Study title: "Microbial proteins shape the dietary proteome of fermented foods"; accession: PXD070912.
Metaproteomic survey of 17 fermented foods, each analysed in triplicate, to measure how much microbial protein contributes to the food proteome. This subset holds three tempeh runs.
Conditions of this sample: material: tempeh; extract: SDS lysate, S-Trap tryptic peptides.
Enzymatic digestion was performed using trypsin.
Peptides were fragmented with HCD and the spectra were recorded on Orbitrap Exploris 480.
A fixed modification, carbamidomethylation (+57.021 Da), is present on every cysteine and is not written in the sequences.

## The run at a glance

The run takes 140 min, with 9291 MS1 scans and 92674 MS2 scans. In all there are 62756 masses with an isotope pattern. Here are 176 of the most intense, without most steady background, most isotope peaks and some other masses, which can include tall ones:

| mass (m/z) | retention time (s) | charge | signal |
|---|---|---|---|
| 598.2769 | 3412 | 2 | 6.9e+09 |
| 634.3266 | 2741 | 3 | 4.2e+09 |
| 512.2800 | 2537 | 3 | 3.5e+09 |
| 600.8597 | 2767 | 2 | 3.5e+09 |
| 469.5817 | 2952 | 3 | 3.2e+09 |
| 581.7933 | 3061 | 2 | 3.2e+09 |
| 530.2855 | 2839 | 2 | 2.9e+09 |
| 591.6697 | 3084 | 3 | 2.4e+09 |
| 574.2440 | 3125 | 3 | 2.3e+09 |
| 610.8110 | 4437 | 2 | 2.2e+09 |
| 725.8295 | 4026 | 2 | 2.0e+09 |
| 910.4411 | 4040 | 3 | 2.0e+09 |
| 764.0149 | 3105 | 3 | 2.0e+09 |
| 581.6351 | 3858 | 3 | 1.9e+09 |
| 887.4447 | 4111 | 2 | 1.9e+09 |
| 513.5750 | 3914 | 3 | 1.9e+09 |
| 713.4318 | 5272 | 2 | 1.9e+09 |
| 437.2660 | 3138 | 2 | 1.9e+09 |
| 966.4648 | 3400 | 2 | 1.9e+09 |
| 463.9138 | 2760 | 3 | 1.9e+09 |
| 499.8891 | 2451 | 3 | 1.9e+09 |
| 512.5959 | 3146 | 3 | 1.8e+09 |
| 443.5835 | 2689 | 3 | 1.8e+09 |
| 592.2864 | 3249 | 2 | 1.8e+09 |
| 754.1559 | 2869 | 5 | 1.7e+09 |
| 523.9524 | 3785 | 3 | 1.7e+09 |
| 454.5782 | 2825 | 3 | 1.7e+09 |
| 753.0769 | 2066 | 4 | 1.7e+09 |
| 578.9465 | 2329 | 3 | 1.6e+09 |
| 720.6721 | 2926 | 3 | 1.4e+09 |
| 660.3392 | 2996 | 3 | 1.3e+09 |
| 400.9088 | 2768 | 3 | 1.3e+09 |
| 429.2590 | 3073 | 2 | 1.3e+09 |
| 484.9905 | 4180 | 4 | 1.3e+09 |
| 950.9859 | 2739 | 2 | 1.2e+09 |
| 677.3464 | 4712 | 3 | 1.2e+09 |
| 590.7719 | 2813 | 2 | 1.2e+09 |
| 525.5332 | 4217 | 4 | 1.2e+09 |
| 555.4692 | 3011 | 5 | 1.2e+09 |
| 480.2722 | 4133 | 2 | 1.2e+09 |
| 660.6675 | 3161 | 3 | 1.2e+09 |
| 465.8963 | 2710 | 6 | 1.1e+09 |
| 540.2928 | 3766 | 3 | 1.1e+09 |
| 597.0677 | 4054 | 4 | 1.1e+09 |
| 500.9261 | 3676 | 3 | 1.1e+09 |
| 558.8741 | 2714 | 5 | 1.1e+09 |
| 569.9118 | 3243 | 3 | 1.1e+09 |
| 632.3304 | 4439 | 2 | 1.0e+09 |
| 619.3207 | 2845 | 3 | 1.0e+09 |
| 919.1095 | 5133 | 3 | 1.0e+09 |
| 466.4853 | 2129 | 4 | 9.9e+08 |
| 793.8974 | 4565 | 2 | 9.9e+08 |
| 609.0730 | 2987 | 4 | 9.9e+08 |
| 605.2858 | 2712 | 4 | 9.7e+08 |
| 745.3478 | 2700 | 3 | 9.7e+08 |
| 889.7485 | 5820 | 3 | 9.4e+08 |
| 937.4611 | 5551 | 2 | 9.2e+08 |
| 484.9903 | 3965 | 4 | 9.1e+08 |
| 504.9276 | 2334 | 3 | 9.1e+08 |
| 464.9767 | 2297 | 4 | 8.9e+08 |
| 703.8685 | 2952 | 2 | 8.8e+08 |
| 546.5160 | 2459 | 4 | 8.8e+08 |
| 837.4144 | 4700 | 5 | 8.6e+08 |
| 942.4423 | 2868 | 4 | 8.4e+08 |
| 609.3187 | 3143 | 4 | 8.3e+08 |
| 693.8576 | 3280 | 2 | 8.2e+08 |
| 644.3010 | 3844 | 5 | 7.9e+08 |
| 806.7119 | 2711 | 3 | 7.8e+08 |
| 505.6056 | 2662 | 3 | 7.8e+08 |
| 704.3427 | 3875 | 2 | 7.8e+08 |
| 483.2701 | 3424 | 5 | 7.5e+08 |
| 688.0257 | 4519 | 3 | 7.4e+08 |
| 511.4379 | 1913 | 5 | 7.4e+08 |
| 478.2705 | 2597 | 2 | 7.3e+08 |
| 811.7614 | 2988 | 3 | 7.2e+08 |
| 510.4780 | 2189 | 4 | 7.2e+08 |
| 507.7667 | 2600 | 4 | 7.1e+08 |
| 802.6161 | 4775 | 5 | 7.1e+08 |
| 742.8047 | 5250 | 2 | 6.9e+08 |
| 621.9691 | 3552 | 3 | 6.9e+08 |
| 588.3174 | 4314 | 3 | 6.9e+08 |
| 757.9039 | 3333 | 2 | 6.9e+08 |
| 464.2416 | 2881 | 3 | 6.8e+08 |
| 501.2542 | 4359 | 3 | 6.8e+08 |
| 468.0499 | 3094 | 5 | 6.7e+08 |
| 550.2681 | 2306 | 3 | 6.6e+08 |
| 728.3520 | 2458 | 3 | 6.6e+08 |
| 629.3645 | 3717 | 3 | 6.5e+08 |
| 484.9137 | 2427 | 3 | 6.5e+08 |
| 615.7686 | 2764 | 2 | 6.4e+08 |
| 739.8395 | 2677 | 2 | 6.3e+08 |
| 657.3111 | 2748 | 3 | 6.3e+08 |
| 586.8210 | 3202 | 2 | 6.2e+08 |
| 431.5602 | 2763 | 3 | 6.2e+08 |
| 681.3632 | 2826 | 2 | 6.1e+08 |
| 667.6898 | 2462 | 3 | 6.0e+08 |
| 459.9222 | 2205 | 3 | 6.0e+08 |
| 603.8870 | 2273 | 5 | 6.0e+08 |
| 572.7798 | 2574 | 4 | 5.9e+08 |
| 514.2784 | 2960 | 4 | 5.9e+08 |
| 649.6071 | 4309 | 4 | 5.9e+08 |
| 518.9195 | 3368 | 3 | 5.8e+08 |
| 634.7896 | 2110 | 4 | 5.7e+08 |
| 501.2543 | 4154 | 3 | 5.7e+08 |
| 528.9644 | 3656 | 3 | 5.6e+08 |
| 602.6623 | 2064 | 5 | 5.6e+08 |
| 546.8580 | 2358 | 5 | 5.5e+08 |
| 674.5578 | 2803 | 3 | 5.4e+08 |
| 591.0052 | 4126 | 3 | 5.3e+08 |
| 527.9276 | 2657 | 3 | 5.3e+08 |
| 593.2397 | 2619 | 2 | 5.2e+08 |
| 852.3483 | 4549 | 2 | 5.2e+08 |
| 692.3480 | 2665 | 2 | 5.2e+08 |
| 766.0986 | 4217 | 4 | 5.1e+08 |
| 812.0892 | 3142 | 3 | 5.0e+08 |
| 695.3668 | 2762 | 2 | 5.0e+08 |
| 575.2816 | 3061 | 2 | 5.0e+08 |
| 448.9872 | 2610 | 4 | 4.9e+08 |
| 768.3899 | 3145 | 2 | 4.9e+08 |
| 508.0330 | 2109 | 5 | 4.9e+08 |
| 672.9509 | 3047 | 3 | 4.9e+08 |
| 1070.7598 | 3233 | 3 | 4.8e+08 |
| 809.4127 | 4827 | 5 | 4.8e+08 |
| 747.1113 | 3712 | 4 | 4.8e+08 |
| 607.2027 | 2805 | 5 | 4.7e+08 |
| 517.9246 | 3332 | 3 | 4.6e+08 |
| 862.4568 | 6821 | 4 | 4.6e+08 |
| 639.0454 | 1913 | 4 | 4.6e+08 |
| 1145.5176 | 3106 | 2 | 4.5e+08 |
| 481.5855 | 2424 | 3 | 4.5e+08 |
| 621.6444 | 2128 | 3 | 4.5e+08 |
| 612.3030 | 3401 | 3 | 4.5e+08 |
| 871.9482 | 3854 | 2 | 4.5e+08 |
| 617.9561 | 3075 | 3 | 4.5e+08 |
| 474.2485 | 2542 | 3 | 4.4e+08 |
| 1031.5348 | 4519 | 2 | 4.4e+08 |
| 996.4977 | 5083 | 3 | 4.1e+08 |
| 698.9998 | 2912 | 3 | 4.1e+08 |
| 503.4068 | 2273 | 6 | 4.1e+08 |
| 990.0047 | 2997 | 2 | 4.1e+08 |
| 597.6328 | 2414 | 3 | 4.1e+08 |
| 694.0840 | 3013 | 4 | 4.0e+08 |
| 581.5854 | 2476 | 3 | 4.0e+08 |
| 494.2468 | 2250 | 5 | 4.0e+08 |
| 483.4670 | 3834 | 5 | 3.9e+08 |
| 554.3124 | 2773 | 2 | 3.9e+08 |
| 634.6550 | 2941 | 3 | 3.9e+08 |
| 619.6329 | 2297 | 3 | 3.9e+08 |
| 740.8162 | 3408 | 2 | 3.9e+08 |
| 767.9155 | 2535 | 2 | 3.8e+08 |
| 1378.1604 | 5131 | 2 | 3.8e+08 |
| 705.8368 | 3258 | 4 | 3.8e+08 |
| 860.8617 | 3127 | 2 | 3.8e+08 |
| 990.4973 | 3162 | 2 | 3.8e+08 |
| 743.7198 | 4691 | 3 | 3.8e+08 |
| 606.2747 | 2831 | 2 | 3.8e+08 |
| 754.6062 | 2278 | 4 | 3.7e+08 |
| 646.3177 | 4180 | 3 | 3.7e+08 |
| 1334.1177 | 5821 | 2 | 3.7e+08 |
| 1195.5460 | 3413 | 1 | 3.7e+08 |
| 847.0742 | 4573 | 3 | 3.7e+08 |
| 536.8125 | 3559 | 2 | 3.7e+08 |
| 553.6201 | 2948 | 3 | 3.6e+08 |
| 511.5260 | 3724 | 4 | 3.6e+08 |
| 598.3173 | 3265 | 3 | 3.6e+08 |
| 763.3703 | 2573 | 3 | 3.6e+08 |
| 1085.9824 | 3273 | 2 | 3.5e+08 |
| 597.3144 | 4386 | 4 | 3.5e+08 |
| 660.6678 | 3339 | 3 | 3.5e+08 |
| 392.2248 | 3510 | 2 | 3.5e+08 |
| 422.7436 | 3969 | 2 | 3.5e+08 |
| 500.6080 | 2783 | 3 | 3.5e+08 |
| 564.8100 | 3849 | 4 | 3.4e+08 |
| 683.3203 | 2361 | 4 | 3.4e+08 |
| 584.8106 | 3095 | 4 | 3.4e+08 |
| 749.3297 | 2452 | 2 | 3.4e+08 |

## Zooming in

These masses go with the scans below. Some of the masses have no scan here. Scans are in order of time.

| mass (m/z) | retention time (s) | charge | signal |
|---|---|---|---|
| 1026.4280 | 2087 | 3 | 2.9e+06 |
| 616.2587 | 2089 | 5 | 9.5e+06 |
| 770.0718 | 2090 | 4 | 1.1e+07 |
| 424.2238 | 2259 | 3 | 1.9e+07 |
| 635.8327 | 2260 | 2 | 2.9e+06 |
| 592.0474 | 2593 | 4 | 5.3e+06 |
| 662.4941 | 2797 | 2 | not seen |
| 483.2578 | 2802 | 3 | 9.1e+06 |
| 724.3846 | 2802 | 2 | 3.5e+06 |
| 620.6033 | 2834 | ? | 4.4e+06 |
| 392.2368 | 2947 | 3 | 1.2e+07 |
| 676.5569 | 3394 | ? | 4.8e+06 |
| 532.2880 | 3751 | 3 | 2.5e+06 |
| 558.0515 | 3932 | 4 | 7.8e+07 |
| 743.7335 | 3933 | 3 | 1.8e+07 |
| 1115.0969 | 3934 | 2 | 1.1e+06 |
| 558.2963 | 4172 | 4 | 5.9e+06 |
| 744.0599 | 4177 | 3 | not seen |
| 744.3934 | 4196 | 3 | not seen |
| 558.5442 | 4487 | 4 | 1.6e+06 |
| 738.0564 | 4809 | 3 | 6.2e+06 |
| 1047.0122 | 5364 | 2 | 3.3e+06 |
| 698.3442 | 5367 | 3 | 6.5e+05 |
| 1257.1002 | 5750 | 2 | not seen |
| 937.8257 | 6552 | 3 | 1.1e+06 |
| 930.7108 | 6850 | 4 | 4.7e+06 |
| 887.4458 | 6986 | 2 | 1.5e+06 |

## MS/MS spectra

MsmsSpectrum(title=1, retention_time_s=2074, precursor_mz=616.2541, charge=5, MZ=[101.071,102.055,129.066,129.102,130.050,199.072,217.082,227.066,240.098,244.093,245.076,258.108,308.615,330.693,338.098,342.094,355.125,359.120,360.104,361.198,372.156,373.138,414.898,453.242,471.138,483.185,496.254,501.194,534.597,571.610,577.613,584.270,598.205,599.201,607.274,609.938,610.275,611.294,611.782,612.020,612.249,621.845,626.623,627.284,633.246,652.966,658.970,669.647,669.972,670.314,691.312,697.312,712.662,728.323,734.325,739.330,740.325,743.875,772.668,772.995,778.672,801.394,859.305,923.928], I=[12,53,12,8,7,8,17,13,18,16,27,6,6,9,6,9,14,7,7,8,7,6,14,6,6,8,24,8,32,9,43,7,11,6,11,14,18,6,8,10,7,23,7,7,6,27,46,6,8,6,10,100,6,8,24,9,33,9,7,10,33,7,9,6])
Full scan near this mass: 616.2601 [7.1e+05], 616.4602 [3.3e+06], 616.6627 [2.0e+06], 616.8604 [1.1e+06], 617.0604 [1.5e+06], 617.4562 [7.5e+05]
Assignment: EQDQDQDEDEDEDEDQPRKSREWR
Probability: 99%
Fragment assignments:
- 101.071: immonium Q
- 102.055: a1
- 217.082: int DE-28
- 227.066: int DE-18
- 240.098: b2-18
- 244.093: int QD
- 245.076: int DE
- 258.108: b2
- 342.094: int DED-18
- 355.125: b3-18
- 359.120: int DQD
- 360.104: int DED
- 361.198: y2
- 373.138: b3
- 414.898: y9(3+)
- 453.242: y10(3+)
- 483.185: b4-18
- 496.254: y11(3+)
- 501.194: b4
- 534.597: y12(3+)
- 577.613: y13(3+)
- 598.205: b5-18
- 599.201: b5-17
- 621.845: y9(2+)
- 658.970: y15(3+)
- 697.312: y16(3+)
- 740.325: y17(3+)
- 743.875: y11(2+)
- 778.672: y18(3+)
- 801.394: y12(2+)
- 859.305: b7

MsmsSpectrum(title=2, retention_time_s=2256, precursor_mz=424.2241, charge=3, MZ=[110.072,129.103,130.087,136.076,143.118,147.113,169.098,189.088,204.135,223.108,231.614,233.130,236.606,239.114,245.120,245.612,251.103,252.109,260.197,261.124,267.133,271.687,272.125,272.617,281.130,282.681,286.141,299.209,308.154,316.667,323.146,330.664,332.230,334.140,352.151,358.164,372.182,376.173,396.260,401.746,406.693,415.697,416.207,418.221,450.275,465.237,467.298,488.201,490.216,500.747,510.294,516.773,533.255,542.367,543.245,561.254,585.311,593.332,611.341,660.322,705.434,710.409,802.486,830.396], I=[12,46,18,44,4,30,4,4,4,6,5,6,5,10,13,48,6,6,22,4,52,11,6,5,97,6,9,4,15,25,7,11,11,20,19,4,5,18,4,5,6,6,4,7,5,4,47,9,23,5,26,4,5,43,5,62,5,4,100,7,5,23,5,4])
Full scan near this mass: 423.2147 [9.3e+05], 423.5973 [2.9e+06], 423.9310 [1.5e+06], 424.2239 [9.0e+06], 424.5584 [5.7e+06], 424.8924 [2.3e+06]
Assignment: THHNAVTSYLK
Probability: 99%
Fragment assignments:
- 110.072: immonium H
- 129.103: y1-18
- 130.087: y1-17
- 136.076: immonium Y
- 147.113: y1
- 189.088: int TS
- 223.108: int SY-28
- 236.606: b4-18(2+)
- 239.114: b2
- 245.612: b4(2+)
- 251.103: int SY
- 252.109: int HN
- 260.197: y2
- 272.125: b5-18(2+)
- 272.617: b5-17(2+)
- 281.130: b5(2+)
- 323.146: int HNA
- 330.664: b6(2+)
- 334.140: int TSY-18
- 352.151: int TSY
- 358.164: b3-18
- 372.182: b7-18(2+)
- 376.173: b3
- 415.697: b8-18(2+)
- 418.221: prec-18(3+)
- 465.237: int TSYL
- 490.216: b4
- 510.294: y4
- 516.773: y9(2+)
- 533.255: a5
- 543.245: b5-18
- 561.254: b5
- 585.311: y10(2+)
- 593.332: y5-18
- 611.341: y5
- 660.322: b6
- 710.409: y6
- 830.396: b8-18

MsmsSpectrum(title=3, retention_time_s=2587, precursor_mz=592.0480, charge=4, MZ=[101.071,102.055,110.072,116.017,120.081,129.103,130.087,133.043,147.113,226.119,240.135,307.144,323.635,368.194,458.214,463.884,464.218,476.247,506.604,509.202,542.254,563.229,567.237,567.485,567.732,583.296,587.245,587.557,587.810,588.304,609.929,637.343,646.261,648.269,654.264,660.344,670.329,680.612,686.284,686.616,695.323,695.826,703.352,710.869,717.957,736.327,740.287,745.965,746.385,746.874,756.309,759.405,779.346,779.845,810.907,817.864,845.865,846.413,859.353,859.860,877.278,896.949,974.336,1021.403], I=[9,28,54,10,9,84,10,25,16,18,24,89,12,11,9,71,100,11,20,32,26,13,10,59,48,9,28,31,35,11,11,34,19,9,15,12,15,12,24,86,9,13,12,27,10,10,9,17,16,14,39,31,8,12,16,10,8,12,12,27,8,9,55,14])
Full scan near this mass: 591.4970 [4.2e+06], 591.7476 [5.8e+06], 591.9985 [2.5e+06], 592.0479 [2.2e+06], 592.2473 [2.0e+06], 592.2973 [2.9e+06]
Assignment: EKVSETAEATANKAAEMKEATR
Probability: 90%
Fragment assignments:
- 102.055: a1
- 240.135: b2-18
- 368.194: y6(2+)
- 464.218: b9-18(2+)
- 476.247: y4
- 660.344: y12(2+)
- 670.329: y19(3+)
- 703.352: y20(3+)
- 710.869: y13(2+)
- 746.385: y14(2+)
- 810.907: y15(2+)
- 846.413: y16(2+)
- 896.949: y17(2+)

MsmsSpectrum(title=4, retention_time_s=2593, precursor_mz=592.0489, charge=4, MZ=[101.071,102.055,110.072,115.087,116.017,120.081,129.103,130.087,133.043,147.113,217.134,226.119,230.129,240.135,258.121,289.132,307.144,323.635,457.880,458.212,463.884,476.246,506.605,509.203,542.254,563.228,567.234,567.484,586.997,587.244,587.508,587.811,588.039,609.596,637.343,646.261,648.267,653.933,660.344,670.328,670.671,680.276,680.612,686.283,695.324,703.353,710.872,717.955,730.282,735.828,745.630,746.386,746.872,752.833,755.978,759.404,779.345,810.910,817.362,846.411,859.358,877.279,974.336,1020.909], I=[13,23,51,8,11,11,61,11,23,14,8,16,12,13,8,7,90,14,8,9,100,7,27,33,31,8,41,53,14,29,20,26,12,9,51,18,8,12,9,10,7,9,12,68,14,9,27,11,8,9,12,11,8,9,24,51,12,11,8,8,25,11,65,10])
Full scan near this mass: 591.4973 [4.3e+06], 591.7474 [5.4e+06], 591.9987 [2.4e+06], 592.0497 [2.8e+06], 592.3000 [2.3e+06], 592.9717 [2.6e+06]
Same precursor as scan 3 and at about the same time. The peaks in common include scan 3's y4, y12(2+), y13(2+), y14(2+), y15(2+), y19(3+) and y20(3+).
Assignment: EKVSETAEATANKAAEMKEATR
Probability: 90%
Fragment assignments:
- 102.055: a1
- 240.135: b2-18
- 476.246: y4
- 660.344: y12(2+)
- 670.328: y19(3+)
- 703.353: y20(3+)
- 710.872: y13(2+)
- 746.386: y14(2+)
- 810.910: y15(2+)

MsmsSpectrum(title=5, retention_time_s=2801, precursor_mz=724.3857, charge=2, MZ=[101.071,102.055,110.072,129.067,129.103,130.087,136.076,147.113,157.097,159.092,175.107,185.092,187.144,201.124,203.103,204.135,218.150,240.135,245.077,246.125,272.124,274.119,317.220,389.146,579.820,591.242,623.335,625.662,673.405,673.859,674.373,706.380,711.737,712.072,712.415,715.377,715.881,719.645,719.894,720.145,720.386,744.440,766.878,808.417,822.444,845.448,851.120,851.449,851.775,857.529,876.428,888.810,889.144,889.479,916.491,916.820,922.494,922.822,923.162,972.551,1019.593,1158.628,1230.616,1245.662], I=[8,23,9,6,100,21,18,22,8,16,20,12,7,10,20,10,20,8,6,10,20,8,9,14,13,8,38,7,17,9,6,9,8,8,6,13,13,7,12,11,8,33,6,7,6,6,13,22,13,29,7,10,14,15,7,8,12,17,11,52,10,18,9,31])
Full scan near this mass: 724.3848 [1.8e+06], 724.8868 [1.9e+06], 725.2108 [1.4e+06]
Assignment: TTSWDLANNKVAK
Probability: 99%
Fragment assignments:
- 129.103: y1-18
- 130.087: y1-17
- 147.113: y1
- 159.092: immonium W
- 175.107: a2
- 185.092: b2-18
- 201.124: y2-17
- 203.103: b2
- 218.150: y2
- 246.125: int SW-28
- 272.124: b3-18
- 274.119: int SW
- 317.220: y3
- 389.146: int SWD
- 579.820: y10(2+)
- 591.242: b5
- 623.335: y11(2+)
- 673.405: y6
- 673.859: y12(2+)
- 715.377: prec-18(2+)
- 715.881: prec-18(2+) 13C
- 744.440: y7
- 857.529: y8
- 972.551: y9
- 1158.628: y10
- 1230.616: b11
- 1245.662: y11

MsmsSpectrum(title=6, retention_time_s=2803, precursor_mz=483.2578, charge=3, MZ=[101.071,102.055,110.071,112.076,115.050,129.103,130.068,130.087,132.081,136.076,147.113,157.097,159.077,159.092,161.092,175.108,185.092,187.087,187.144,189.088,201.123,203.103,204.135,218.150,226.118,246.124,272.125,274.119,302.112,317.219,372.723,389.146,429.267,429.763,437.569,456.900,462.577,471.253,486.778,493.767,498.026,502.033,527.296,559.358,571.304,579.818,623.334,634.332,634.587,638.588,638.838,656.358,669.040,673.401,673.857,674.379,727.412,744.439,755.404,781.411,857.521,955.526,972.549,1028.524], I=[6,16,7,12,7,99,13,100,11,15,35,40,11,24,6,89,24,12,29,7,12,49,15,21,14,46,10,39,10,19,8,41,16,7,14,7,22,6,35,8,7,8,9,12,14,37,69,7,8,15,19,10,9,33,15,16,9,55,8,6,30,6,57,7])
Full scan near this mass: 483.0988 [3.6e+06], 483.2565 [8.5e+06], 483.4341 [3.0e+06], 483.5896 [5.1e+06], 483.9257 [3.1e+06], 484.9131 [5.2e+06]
Same neutral mass as scan 5, in a different charge state and at about the same time. The peaks in common include scan 5's y3, y6, y7, y8, y9, y10(2+), y11(2+) and y12(2+).
Assignment: TTSWDLANNKVAK
Probability: 99%
Fragment assignments:
- 129.103: y1-18
- 130.087: y1-17
- 147.113: y1
- 159.092: immonium W
- 161.092: int TS-28
- 175.108: a2
- 185.092: b2-18
- 189.088: int TS
- 201.123: y2-17
- 203.103: b2
- 218.150: y2
- 246.124: int SW-28
- 272.125: b3-18
- 274.119: int SW
- 302.112: int WD
- 317.219: y3
- 372.723: y7(2+)
- 389.146: int SWD
- 429.267: y8(2+)
- 486.778: y9(2+)
- 559.358: y5
- 571.304: y10-17(2+)
- 579.818: y10(2+)
- 623.334: y11(2+)
- 673.401: y6
- 673.857: y12(2+)
- 727.412: y7-17
- 744.439: y7
- 857.521: y8
- 955.526: y9-17
- 972.549: y9

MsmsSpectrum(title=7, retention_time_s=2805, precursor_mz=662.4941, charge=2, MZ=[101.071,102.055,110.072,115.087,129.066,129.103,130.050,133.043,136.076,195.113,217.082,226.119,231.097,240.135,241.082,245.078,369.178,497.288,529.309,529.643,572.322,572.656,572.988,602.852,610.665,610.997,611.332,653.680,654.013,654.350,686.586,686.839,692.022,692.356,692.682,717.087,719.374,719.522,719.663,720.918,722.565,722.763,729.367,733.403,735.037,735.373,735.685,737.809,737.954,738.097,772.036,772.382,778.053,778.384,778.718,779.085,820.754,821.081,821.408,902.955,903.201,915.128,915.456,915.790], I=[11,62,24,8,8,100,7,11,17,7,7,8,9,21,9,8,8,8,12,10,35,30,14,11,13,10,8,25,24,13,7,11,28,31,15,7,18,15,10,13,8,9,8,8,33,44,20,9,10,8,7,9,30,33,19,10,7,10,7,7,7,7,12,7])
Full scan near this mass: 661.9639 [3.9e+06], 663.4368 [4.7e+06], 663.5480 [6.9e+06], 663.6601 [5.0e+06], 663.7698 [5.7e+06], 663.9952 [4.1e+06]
Assignment: none found

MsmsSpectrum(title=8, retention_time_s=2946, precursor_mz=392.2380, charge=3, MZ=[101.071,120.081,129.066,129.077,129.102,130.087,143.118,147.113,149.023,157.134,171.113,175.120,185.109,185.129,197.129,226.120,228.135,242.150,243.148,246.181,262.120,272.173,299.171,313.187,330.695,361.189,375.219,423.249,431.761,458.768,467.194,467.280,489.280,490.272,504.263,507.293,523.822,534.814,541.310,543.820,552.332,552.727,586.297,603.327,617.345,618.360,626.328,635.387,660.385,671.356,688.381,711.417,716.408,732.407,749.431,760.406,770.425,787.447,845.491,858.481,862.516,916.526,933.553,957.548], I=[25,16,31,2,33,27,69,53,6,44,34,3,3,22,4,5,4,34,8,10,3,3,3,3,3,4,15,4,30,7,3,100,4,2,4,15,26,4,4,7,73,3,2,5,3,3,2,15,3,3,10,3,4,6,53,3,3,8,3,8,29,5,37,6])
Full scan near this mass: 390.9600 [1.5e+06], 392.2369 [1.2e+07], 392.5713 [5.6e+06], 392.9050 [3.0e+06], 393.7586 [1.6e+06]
Assignment: AGIALNKNFVK
Probability: 99%
Fragment assignments:
- 101.071: a2
- 120.081: immonium F
- 129.066: b2
- 129.102: y1-18
- 130.087: y1-17
- 143.118: int GI-28
- 147.113: y1
- 157.134: int IA-28
- 171.113: int GI
- 185.129: int IA
- 197.129: y3(2+)
- 228.135: int LN
- 242.150: b3
- 243.148: int NK
- 246.181: y2
- 262.120: int NF
- 299.171: int ALN
- 313.187: b4
- 361.189: int NFV
- 375.219: y6(2+)
- 423.249: y7-17(2+)
- 431.761: y7(2+)
- 458.768: y8-17(2+)
- 467.280: y8(2+)
- 489.280: y4-18
- 507.293: y4
- 523.822: y9(2+)
- 543.820: y10-17(2+)
- 552.332: y10(2+)
- 618.360: y5-17
- 635.387: y5
- 732.407: y6-17
- 749.431: y6
- 845.491: y7-17
- 862.516: y7
- 916.526: y8-17
- 933.553: y8

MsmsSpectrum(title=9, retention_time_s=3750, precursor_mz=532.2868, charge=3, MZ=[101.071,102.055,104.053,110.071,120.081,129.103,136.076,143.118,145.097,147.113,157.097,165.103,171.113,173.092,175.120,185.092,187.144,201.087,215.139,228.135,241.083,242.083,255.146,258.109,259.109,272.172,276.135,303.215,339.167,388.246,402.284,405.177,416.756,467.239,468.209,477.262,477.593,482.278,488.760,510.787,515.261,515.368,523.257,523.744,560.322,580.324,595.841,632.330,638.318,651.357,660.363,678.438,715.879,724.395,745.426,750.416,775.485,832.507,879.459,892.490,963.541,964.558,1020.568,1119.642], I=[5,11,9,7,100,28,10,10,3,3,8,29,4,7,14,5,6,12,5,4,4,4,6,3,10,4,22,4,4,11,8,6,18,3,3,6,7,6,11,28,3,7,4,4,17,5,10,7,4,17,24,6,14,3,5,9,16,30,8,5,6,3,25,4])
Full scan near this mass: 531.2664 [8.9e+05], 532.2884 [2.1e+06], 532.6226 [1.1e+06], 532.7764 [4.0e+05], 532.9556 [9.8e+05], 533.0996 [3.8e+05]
Assignment: FQEAVGMGPYLVKR
Probability: 99%
Fragment assignments:
- 101.071: immonium Q
- 102.055: immonium E
- 104.053: immonium M
- 120.081: immonium F
- 129.103: int VG-28
- 136.076: immonium Y
- 143.118: int AV-28
- 157.097: int VG
- 171.113: int AV
- 173.092: int EA-28
- 175.120: y1
- 201.087: int EA
- 228.135: int AVG
- 258.109: int QE
- 259.109: b2-17
- 276.135: b2
- 303.215: y2
- 388.246: y6(2+)
- 402.284: y3
- 405.177: b3
- 416.756: y7(2+)
- 482.278: y8(2+)
- 510.787: y9(2+)
- 515.368: y4
- 560.322: y10(2+)
- 595.841: y11(2+)
- 651.357: y12-18(2+)
- 660.363: y12(2+)
- 678.438: y5
- 715.879: y13-17(2+)
- 724.395: y13(2+)
- 775.485: y6
- 832.507: y7
- 963.541: y8
- 1020.568: y9
- 1119.642: y10

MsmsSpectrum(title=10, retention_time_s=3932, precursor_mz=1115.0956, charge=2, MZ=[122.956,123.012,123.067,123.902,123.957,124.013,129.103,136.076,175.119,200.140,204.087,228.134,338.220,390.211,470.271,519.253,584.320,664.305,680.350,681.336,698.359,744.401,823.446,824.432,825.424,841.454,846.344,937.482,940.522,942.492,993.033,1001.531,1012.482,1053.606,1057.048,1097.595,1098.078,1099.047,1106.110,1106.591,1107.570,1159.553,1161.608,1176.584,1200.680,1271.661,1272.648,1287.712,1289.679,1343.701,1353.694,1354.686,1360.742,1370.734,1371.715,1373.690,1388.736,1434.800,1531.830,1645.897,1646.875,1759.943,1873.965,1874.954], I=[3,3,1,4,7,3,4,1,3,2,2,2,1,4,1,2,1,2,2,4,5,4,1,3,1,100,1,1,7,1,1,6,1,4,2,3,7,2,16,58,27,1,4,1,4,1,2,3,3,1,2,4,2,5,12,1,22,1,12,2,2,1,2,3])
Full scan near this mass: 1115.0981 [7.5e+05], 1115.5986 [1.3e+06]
Assignment: QVKNNNPFSFLVPPKESQR
Probability: 99%
Fragment assignments:
- 175.119: y1
- 200.140: a2
- 228.134: b2
- 338.220: b3-18
- 390.211: y3
- 470.271: b4
- 519.253: y4
- 584.320: b5
- 680.350: b6-18
- 681.336: b6-17
- 698.359: b6
- 744.401: y6
- 823.446: y14(2+)
- 824.432: y7-17
- 841.454: y7
- 937.482: y16(2+)
- 940.522: y8
- 942.492: b8
- 993.033: y17-17(2+)
- 1001.531: y17(2+)
- 1012.482: b9-17
- 1053.606: y9
- 1106.591: prec-17(2+)
- 1159.553: b10-17
- 1176.584: b10
- 1200.680: y10
- 1271.661: b11-18
- 1272.648: b11-17
- 1287.712: y11
- 1289.679: b11
- 1360.742: a12
- 1370.734: b12-18
- 1371.715: b12-17
- 1388.736: b12
- 1531.830: y13
- 1645.897: y14
- 1873.965: y16
- 1874.954: y16 13C

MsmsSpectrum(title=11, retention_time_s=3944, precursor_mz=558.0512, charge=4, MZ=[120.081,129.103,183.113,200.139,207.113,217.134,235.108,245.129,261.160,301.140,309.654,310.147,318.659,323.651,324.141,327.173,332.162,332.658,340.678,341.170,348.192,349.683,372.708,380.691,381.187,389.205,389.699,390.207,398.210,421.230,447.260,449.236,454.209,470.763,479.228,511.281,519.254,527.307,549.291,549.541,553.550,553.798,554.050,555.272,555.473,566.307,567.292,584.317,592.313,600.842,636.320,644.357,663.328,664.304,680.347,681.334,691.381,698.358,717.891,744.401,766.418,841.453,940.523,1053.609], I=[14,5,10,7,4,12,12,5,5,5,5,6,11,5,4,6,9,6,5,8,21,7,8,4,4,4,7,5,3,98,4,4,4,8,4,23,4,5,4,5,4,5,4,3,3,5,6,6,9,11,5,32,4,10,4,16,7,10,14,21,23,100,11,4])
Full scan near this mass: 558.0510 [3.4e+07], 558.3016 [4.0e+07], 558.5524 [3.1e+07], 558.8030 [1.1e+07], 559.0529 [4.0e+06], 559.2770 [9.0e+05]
Same neutral mass as scan 10, at another charge and at about the same time. Shared peaks include that scan's b5, b6, y3, y4, y6, y7, y8 and y9.
Assignment: QVKNNNPFSFLVPPKESQR
Probability: 99%
Fragment assignments:
- 120.081: immonium F
- 200.139: a2
- 207.113: int FS-28
- 217.134: int PF-28
- 235.108: int FS
- 245.129: int PF
- 261.160: int FL
- 332.162: int PFS
- 340.678: b6-18(2+)
- 341.170: b6-17(2+)
- 348.192: int SFL
- 349.683: b6(2+)
- 372.708: y6(2+)
- 389.205: b7-18(2+)
- 389.699: b7-17(2+)
- 390.207: y3
- 398.210: b7(2+)
- 421.230: y7(2+)
- 447.260: int SFLV
- 470.763: y8(2+)
- 479.228: int PFSF
- 511.281: y13(3+)
- 519.254: y4
- 527.307: y9(2+)
- 549.291: y14(3+)
- 553.550: prec-18(4+)
- 553.798: prec-17(4+)
- 554.050: prec-17(4+) 13C
- 566.307: b5-18
- 567.292: b5-17
- 584.317: b5
- 592.313: int PFSFL
- 600.842: y10(2+)
- 644.357: y11(2+)
- 680.347: b6-18
- 681.334: b6-17
- 691.381: int PFSFLV
- 698.358: b6
- 717.891: y12(2+)
- 744.401: y6
- 766.418: y13(2+)
- 841.453: y7
- 940.523: y8
- 1053.609: y9

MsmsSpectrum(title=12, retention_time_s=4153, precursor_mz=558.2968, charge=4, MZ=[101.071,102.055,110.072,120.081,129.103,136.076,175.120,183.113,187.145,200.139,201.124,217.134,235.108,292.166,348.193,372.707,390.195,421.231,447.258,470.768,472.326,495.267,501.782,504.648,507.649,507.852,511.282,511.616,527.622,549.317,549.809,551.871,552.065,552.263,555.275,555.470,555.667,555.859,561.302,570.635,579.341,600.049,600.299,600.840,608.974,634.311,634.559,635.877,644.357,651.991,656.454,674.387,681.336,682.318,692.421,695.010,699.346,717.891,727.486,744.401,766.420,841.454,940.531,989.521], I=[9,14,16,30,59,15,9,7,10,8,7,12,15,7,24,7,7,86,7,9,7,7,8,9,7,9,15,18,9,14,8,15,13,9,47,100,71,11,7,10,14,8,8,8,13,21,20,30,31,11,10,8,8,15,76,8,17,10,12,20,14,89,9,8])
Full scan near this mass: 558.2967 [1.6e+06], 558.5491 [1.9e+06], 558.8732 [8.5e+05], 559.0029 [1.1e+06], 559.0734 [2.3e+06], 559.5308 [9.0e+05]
Assignment: Q(deam)VKNNNPFSFLVPPKESQR
Probability: 30%
Other candidates: QVKNNN(deam)PFSFLVPPKESQR (20%); QVKN(deam)NNPFSFLVPPKESQR (20%); QVKNN(deam)NPFSFLVPPKESQR (15%)
Fragment assignments under the best match:
- 101.071: immonium Q
- 102.055: a1
- 120.081: immonium F
- 175.120: y1
- 201.124: a2
- 348.193: int SFL
- 372.707: y6(2+)
- 390.195: b7-17(2+)
- 421.231: y7(2+)
- 470.768: y8(2+)
- 511.282: y13(3+)
- 511.616: y13(3+) 13C
- 600.840: y10(2+)
- 644.357: y11(2+)
- 681.336: b6-18
- 682.318: b6-17
- 699.346: b6
- 717.891: y12(2+)
- 744.401: y6
- 766.420: y13(2+)
- 841.454: y7
- 940.531: y8

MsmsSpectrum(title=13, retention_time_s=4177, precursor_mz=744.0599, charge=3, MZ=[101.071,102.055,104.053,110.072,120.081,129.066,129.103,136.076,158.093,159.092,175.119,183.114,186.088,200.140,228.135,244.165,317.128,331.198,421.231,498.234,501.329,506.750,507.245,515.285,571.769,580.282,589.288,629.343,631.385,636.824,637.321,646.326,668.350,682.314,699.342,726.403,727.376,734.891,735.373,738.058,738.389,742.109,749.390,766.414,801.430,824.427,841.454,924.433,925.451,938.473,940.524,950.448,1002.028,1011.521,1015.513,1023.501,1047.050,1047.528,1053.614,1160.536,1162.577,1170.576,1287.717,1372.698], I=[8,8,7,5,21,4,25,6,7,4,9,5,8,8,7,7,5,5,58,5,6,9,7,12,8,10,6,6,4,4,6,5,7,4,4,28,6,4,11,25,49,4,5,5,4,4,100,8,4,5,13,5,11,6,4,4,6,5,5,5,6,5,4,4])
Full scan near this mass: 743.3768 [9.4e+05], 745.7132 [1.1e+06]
Assignment: QVKN(deam)NNPFSFLVPPKESQR
Probability: 40%
Other candidates: QVKNNN(deam)PFSFLVPPKESQR (30%); QVKNN(deam)NPFSFLVPPKESQR (20%)
Fragment assignments under the best match:
- 101.071: a1
- 102.055: immonium E
- 120.081: immonium F
- 158.093: y1-17
- 175.119: y1
- 200.140: a2
- 228.135: b2
- 421.231: y7(2+)
- 506.750: b9-18(2+)
- 507.245: b9-17(2+)
- 580.282: b10-18(2+)
- 589.288: b10(2+)
- 629.343: y5-18
- 636.824: b11-18(2+)
- 637.321: b11-17(2+)
- 668.350: y17(3+)
- 682.314: b6-17
- 699.342: b6
- 727.376: y6-17
- 734.891: b13-18(2+)
- 735.373: b13-17(2+)
- 738.058: prec-18(3+)
- 738.389: prec-17(3+)
- 766.414: y13(2+)
- 824.427: y7-17
- 841.454: y7
- 925.451: b8-18
- 940.524: y8
- 1002.028: y17(2+)
- 1053.614: y9
- 1160.536: b10-17
- 1287.717: y11
- 1372.698: b12-17

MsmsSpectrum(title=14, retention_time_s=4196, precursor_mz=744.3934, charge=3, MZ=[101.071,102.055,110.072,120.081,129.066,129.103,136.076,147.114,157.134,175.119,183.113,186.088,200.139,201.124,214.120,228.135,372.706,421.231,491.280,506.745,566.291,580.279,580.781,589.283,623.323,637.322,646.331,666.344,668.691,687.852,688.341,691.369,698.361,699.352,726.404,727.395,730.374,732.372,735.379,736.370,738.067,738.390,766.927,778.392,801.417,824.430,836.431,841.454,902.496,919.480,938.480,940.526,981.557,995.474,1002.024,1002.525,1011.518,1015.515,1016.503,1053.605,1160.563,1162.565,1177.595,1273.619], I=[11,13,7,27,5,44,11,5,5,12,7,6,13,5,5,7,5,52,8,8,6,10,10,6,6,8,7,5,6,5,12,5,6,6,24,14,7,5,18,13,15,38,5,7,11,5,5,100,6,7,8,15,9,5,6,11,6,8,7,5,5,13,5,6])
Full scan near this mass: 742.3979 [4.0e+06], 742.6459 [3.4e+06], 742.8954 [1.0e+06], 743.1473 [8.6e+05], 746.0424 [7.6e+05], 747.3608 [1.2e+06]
Assignment: QVKNN(deam)NPFSFLVPPKESQR as its M+1 isotope
Probability: 45%
Other candidates: QVKNNN(deam)PFSFLVPPKESQR as its M+1 isotope (30%)
Fragment assignments under the best match:
- 101.071: a1
- 102.055: immonium E
- 120.081: immonium F
- 175.119: y1
- 200.139: a2
- 228.135: b2
- 372.706: y6(2+)
- 421.231: y7(2+)
- 506.745: b9-18(2+)
- 580.279: b10-18(2+)
- 580.781: b10-17(2+)
- 589.283: b10(2+)
- 637.322: b11-17(2+)
- 699.352: b6
- 735.379: b13-17(2+)
- 738.390: prec-17(3+)
- 778.392: b7-18
- 824.430: y7-17
- 841.454: y7
- 940.526: y8
- 1002.024: y17(2+)
- 1002.525: y17(2+) 13C
- 1053.605: y9
- 1273.619: b11-17

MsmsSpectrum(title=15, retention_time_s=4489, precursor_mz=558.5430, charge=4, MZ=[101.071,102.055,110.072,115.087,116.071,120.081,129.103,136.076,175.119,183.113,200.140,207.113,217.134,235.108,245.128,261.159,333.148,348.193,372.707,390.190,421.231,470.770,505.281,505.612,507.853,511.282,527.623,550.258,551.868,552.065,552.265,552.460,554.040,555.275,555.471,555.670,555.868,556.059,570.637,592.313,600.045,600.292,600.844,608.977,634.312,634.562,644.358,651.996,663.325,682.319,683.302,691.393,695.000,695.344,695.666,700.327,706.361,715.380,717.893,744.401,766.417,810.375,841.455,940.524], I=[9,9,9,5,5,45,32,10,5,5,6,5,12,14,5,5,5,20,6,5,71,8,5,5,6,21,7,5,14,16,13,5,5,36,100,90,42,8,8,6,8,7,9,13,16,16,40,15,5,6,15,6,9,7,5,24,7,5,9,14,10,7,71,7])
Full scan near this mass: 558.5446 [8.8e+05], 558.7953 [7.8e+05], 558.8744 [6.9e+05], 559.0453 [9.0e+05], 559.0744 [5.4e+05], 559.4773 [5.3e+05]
Assignment: Q(deam)VKN(deam)NNPFSFLVPPKESQR
Probability: 20%
Other candidates: QVKN(deam)NN(deam)PFSFLVPPKESQR (15%); Q(deam)VKNNN(deam)PFSFLVPPKESQR (15%); QVKNN(deam)N(deam)PFSFLVPPKESQR (15%)
Fragment assignments under the best match:
- 101.071: immonium Q
- 102.055: a1
- 120.081: immonium F
- 175.119: y1
- 348.193: int SFL
- 372.707: y6(2+)
- 390.190: b7-18(2+)
- 421.231: y7(2+)
- 470.770: y8(2+)
- 511.282: y13(3+)
- 554.040: prec-18(4+)
- 592.313: int PFSFL
- 600.844: y10(2+)
- 644.358: y11(2+)
- 682.319: b6-18
- 683.302: b6-17
- 700.327: b6
- 717.893: y12(2+)
- 744.401: y6
- 766.417: y13(2+)
- 841.455: y7
- 940.524: y8

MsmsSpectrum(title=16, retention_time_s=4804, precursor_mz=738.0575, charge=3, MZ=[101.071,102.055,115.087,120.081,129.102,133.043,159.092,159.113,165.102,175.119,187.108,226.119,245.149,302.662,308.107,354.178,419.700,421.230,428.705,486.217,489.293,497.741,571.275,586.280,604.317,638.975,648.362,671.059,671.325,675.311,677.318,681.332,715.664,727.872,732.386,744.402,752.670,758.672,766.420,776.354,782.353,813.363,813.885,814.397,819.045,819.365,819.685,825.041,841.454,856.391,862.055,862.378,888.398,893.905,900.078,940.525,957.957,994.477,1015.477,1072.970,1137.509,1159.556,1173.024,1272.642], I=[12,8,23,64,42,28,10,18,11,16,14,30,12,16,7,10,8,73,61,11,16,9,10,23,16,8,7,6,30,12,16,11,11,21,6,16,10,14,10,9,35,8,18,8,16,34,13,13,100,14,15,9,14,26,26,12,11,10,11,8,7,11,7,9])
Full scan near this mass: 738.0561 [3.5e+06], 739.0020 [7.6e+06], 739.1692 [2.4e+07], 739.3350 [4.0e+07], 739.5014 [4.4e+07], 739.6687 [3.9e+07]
Against scan 11, the neutral mass is about 17.03 Da lighter. Recurring here: scan 11's y6, y7, y7(2+), y8 and y13(2+). Moved by the same mass: scan 11's b6 to 681.332.
Assignment: (pyro)-QVKNNNPFSFLVPPKESQR
Probability: 90%
Fragment assignments:
- 101.071: immonium Q
- 102.055: immonium E
- 120.081: immonium F
- 175.119: y1
- 421.230: y7(2+)
- 497.741: b9-18(2+)
- 571.275: b10-18(2+)
- 681.332: b6
- 732.386: prec-17(3+)
- 744.402: y6
- 766.420: y13(2+)
- 841.454: y7
- 940.525: y8
- 994.477: b9-18
- 1159.556: b10
- 1272.642: b11

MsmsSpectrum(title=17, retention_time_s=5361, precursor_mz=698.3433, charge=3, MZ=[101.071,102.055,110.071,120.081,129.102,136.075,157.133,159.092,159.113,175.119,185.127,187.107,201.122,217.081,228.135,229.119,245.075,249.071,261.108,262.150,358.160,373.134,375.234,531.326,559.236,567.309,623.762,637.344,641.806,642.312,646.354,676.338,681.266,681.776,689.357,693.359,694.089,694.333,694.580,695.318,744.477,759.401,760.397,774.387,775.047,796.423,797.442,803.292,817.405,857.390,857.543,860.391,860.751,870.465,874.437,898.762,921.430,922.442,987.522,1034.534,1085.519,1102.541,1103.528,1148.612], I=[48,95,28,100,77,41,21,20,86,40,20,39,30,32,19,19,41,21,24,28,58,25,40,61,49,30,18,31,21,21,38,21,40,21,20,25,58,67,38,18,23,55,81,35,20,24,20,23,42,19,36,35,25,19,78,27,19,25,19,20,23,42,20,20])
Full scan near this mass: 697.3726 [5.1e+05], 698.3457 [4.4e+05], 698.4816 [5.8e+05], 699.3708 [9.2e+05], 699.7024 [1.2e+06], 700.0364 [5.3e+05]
Assignment: SVD(me)EQFSALDLNNDGVLSR
Probability: 35%
Other candidates: SVDE(me)QFSALDLNNDGVLSR (30%)
Fragment assignments under the best match:
- 101.071: immonium Q
- 102.055: immonium E
- 120.081: immonium F
- 159.113: a2
- 175.119: y1
- 187.107: b2
- 262.150: y2
- 358.160: int VD(me)E
- 375.234: y3
- 531.326: y5
- 646.354: y6
- 760.397: y7
- 874.437: y8
- 987.522: y9
- 1085.519: y10-17
- 1102.541: y10

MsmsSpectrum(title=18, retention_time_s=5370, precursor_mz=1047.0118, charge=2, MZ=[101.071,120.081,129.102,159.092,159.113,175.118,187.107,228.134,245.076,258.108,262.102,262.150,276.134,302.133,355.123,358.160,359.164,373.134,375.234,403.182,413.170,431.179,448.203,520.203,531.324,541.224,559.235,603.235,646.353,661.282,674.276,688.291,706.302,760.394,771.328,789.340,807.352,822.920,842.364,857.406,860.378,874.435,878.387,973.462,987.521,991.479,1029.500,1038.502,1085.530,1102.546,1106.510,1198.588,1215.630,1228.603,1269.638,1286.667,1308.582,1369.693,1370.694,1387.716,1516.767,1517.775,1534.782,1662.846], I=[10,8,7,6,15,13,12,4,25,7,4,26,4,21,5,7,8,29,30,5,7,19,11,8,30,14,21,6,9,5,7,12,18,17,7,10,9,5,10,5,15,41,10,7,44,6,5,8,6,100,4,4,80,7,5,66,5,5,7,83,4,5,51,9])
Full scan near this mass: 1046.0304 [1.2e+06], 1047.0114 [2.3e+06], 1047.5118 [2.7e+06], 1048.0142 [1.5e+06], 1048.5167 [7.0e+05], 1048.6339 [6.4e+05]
Assignment: no confident match

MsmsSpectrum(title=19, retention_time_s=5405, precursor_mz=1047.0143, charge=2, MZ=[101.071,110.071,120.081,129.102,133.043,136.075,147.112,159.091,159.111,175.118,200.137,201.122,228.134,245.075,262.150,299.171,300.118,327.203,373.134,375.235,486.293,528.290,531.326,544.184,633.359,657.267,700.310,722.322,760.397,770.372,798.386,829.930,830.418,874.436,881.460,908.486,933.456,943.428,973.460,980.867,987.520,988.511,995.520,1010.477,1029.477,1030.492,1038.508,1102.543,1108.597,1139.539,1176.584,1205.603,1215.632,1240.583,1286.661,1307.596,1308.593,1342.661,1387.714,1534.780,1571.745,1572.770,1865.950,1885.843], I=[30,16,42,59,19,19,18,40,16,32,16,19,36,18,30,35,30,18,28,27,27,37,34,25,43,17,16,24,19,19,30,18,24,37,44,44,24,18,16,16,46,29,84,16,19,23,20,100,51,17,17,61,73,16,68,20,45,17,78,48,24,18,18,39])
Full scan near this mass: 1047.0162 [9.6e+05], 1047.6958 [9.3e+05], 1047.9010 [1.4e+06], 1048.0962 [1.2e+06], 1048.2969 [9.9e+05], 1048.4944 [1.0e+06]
Assignment: no confident match

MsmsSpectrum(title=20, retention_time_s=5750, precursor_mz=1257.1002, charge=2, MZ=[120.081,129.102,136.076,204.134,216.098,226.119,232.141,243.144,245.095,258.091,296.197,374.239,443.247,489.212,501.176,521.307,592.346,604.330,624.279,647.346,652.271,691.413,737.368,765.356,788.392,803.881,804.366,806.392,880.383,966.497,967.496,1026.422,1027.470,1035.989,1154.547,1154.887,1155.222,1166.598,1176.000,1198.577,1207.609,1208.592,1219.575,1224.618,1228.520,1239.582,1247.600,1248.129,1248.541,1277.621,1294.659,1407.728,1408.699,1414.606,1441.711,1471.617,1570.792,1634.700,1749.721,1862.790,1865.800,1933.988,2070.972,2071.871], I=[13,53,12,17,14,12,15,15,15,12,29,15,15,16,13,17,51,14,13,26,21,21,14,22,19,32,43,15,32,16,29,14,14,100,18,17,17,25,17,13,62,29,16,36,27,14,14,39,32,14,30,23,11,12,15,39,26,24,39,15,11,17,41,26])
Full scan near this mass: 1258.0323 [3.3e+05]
Assignment: LTVEPCNEYIQSCDIVAFNKI
Probability: 90%
Fragment assignments:
- 120.081: immonium F
- 136.076: immonium Y
- 296.197: b3-18
- 374.239: y3
- 443.247: b4
- 489.212: int IQSC
- 501.176: int EPCN
- 521.307: y4
- 592.346: y5
- 691.413: y6
- 1027.470: y17-17(2+)
- 1035.989: y17(2+)
- 1166.598: y10
- 1219.575: b10
- 1277.621: y11-17
- 1294.659: y11
- 1407.728: y12
- 1570.792: y13
- 2070.972: y17

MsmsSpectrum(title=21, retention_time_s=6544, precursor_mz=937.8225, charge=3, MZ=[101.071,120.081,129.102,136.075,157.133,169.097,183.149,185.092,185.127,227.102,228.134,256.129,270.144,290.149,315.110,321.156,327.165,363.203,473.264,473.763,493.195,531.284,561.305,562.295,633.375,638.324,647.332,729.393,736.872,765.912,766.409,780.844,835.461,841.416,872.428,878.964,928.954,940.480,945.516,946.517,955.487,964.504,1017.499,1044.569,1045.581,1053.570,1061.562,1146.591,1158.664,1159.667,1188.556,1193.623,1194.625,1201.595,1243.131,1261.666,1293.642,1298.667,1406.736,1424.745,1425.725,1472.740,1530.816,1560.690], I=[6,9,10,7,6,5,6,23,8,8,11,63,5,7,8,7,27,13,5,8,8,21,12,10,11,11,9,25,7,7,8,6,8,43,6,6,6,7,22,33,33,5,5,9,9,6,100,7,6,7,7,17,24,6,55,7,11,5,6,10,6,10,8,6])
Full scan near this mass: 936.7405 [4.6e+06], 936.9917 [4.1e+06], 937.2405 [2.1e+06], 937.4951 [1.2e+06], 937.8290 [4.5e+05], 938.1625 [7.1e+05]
Assignment: (ac)-AAAAPPPAPTPAPEPATSLPETTPLFTR
Probability: 90%
Fragment assignments:
- 120.081: immonium F
- 169.097: int AP
- 185.092: b2
- 227.102: int PE
- 228.134: a3
- 256.129: b3
- 270.144: int APT
- 327.165: b4
- 363.203: int APPP
- 531.284: y9(2+)
- 561.305: int PPPAPT
- 633.375: y5
- 765.912: y14(2+)
- 766.409: y14(2+) 13C
- 835.461: y7
- 878.964: y16(2+)
- 964.504: y8
- 1061.562: y9
- 1194.625: y23(2+)
- 1261.666: y11
- 1530.816: y14

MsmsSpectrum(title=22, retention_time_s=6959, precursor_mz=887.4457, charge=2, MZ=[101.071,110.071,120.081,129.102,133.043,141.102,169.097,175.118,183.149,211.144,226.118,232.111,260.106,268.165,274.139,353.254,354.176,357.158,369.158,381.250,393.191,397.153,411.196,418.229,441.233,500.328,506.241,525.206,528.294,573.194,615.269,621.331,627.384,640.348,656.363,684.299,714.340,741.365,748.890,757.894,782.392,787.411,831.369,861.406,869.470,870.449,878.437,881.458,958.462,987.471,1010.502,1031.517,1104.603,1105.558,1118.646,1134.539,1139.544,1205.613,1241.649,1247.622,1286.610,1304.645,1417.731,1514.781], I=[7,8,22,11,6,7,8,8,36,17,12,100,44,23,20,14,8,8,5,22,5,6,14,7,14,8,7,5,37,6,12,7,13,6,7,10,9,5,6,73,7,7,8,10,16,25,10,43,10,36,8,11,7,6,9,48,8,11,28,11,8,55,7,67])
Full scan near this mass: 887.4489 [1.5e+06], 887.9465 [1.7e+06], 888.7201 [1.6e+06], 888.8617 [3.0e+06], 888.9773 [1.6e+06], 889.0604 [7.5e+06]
Assignment: no peptide assigned

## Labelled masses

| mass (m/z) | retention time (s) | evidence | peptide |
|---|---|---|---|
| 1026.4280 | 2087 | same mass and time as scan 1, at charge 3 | EQDQDQDEDEDEDEDQPRKSREWR |
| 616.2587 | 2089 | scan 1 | EQDQDQDEDEDEDEDQPRKSREWR |
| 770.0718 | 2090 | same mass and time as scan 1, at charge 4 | EQDQDQDEDEDEDEDQPRKSREWR |
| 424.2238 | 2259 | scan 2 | THHNAVTSYLK |
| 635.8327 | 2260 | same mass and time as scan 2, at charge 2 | THHNAVTSYLK |
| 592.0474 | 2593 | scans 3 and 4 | EKVSETAEATANKAAEMKEATR |
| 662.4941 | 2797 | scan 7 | unknown |
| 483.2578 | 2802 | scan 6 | TTSWDLANNKVAK |
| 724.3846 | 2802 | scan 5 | TTSWDLANNKVAK |
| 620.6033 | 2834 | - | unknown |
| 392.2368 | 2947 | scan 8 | AGIALNKNFVK |
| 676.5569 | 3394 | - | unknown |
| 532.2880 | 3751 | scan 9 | FQEAVGMGPYLVKR |
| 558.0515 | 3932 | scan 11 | QVKNNNPFSFLVPPKESQR |
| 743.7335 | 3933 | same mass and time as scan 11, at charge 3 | QVKNNNPFSFLVPPKESQR |
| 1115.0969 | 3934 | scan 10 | QVKNNNPFSFLVPPKESQR |
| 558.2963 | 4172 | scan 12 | Q(deam)VKNNNPFSFLVPPKESQR (site uncertain) |
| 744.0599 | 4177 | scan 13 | QVKN(deam)NNPFSFLVPPKESQR (site uncertain) |
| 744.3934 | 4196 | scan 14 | QVKNN(deam)NPFSFLVPPKESQR as its M+1 isotope (only a guess) |
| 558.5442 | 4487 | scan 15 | Q(deam)VKN(deam)NNPFSFLVPPKESQR (only a guess) |
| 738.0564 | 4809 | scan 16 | (pyro)-QVKNNNPFSFLVPPKESQR |
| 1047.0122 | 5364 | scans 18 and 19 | unknown |
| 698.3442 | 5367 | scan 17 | SVD(me)EQFSALDLNNDGVLSR (only a guess) |
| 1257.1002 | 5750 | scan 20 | LTVEPCNEYIQSCDIVAFNKI |
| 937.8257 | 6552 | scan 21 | (ac)-AAAAPPPAPTPAPEPATSLPETTPLFTR |
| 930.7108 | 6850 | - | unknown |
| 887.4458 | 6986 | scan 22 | unknown |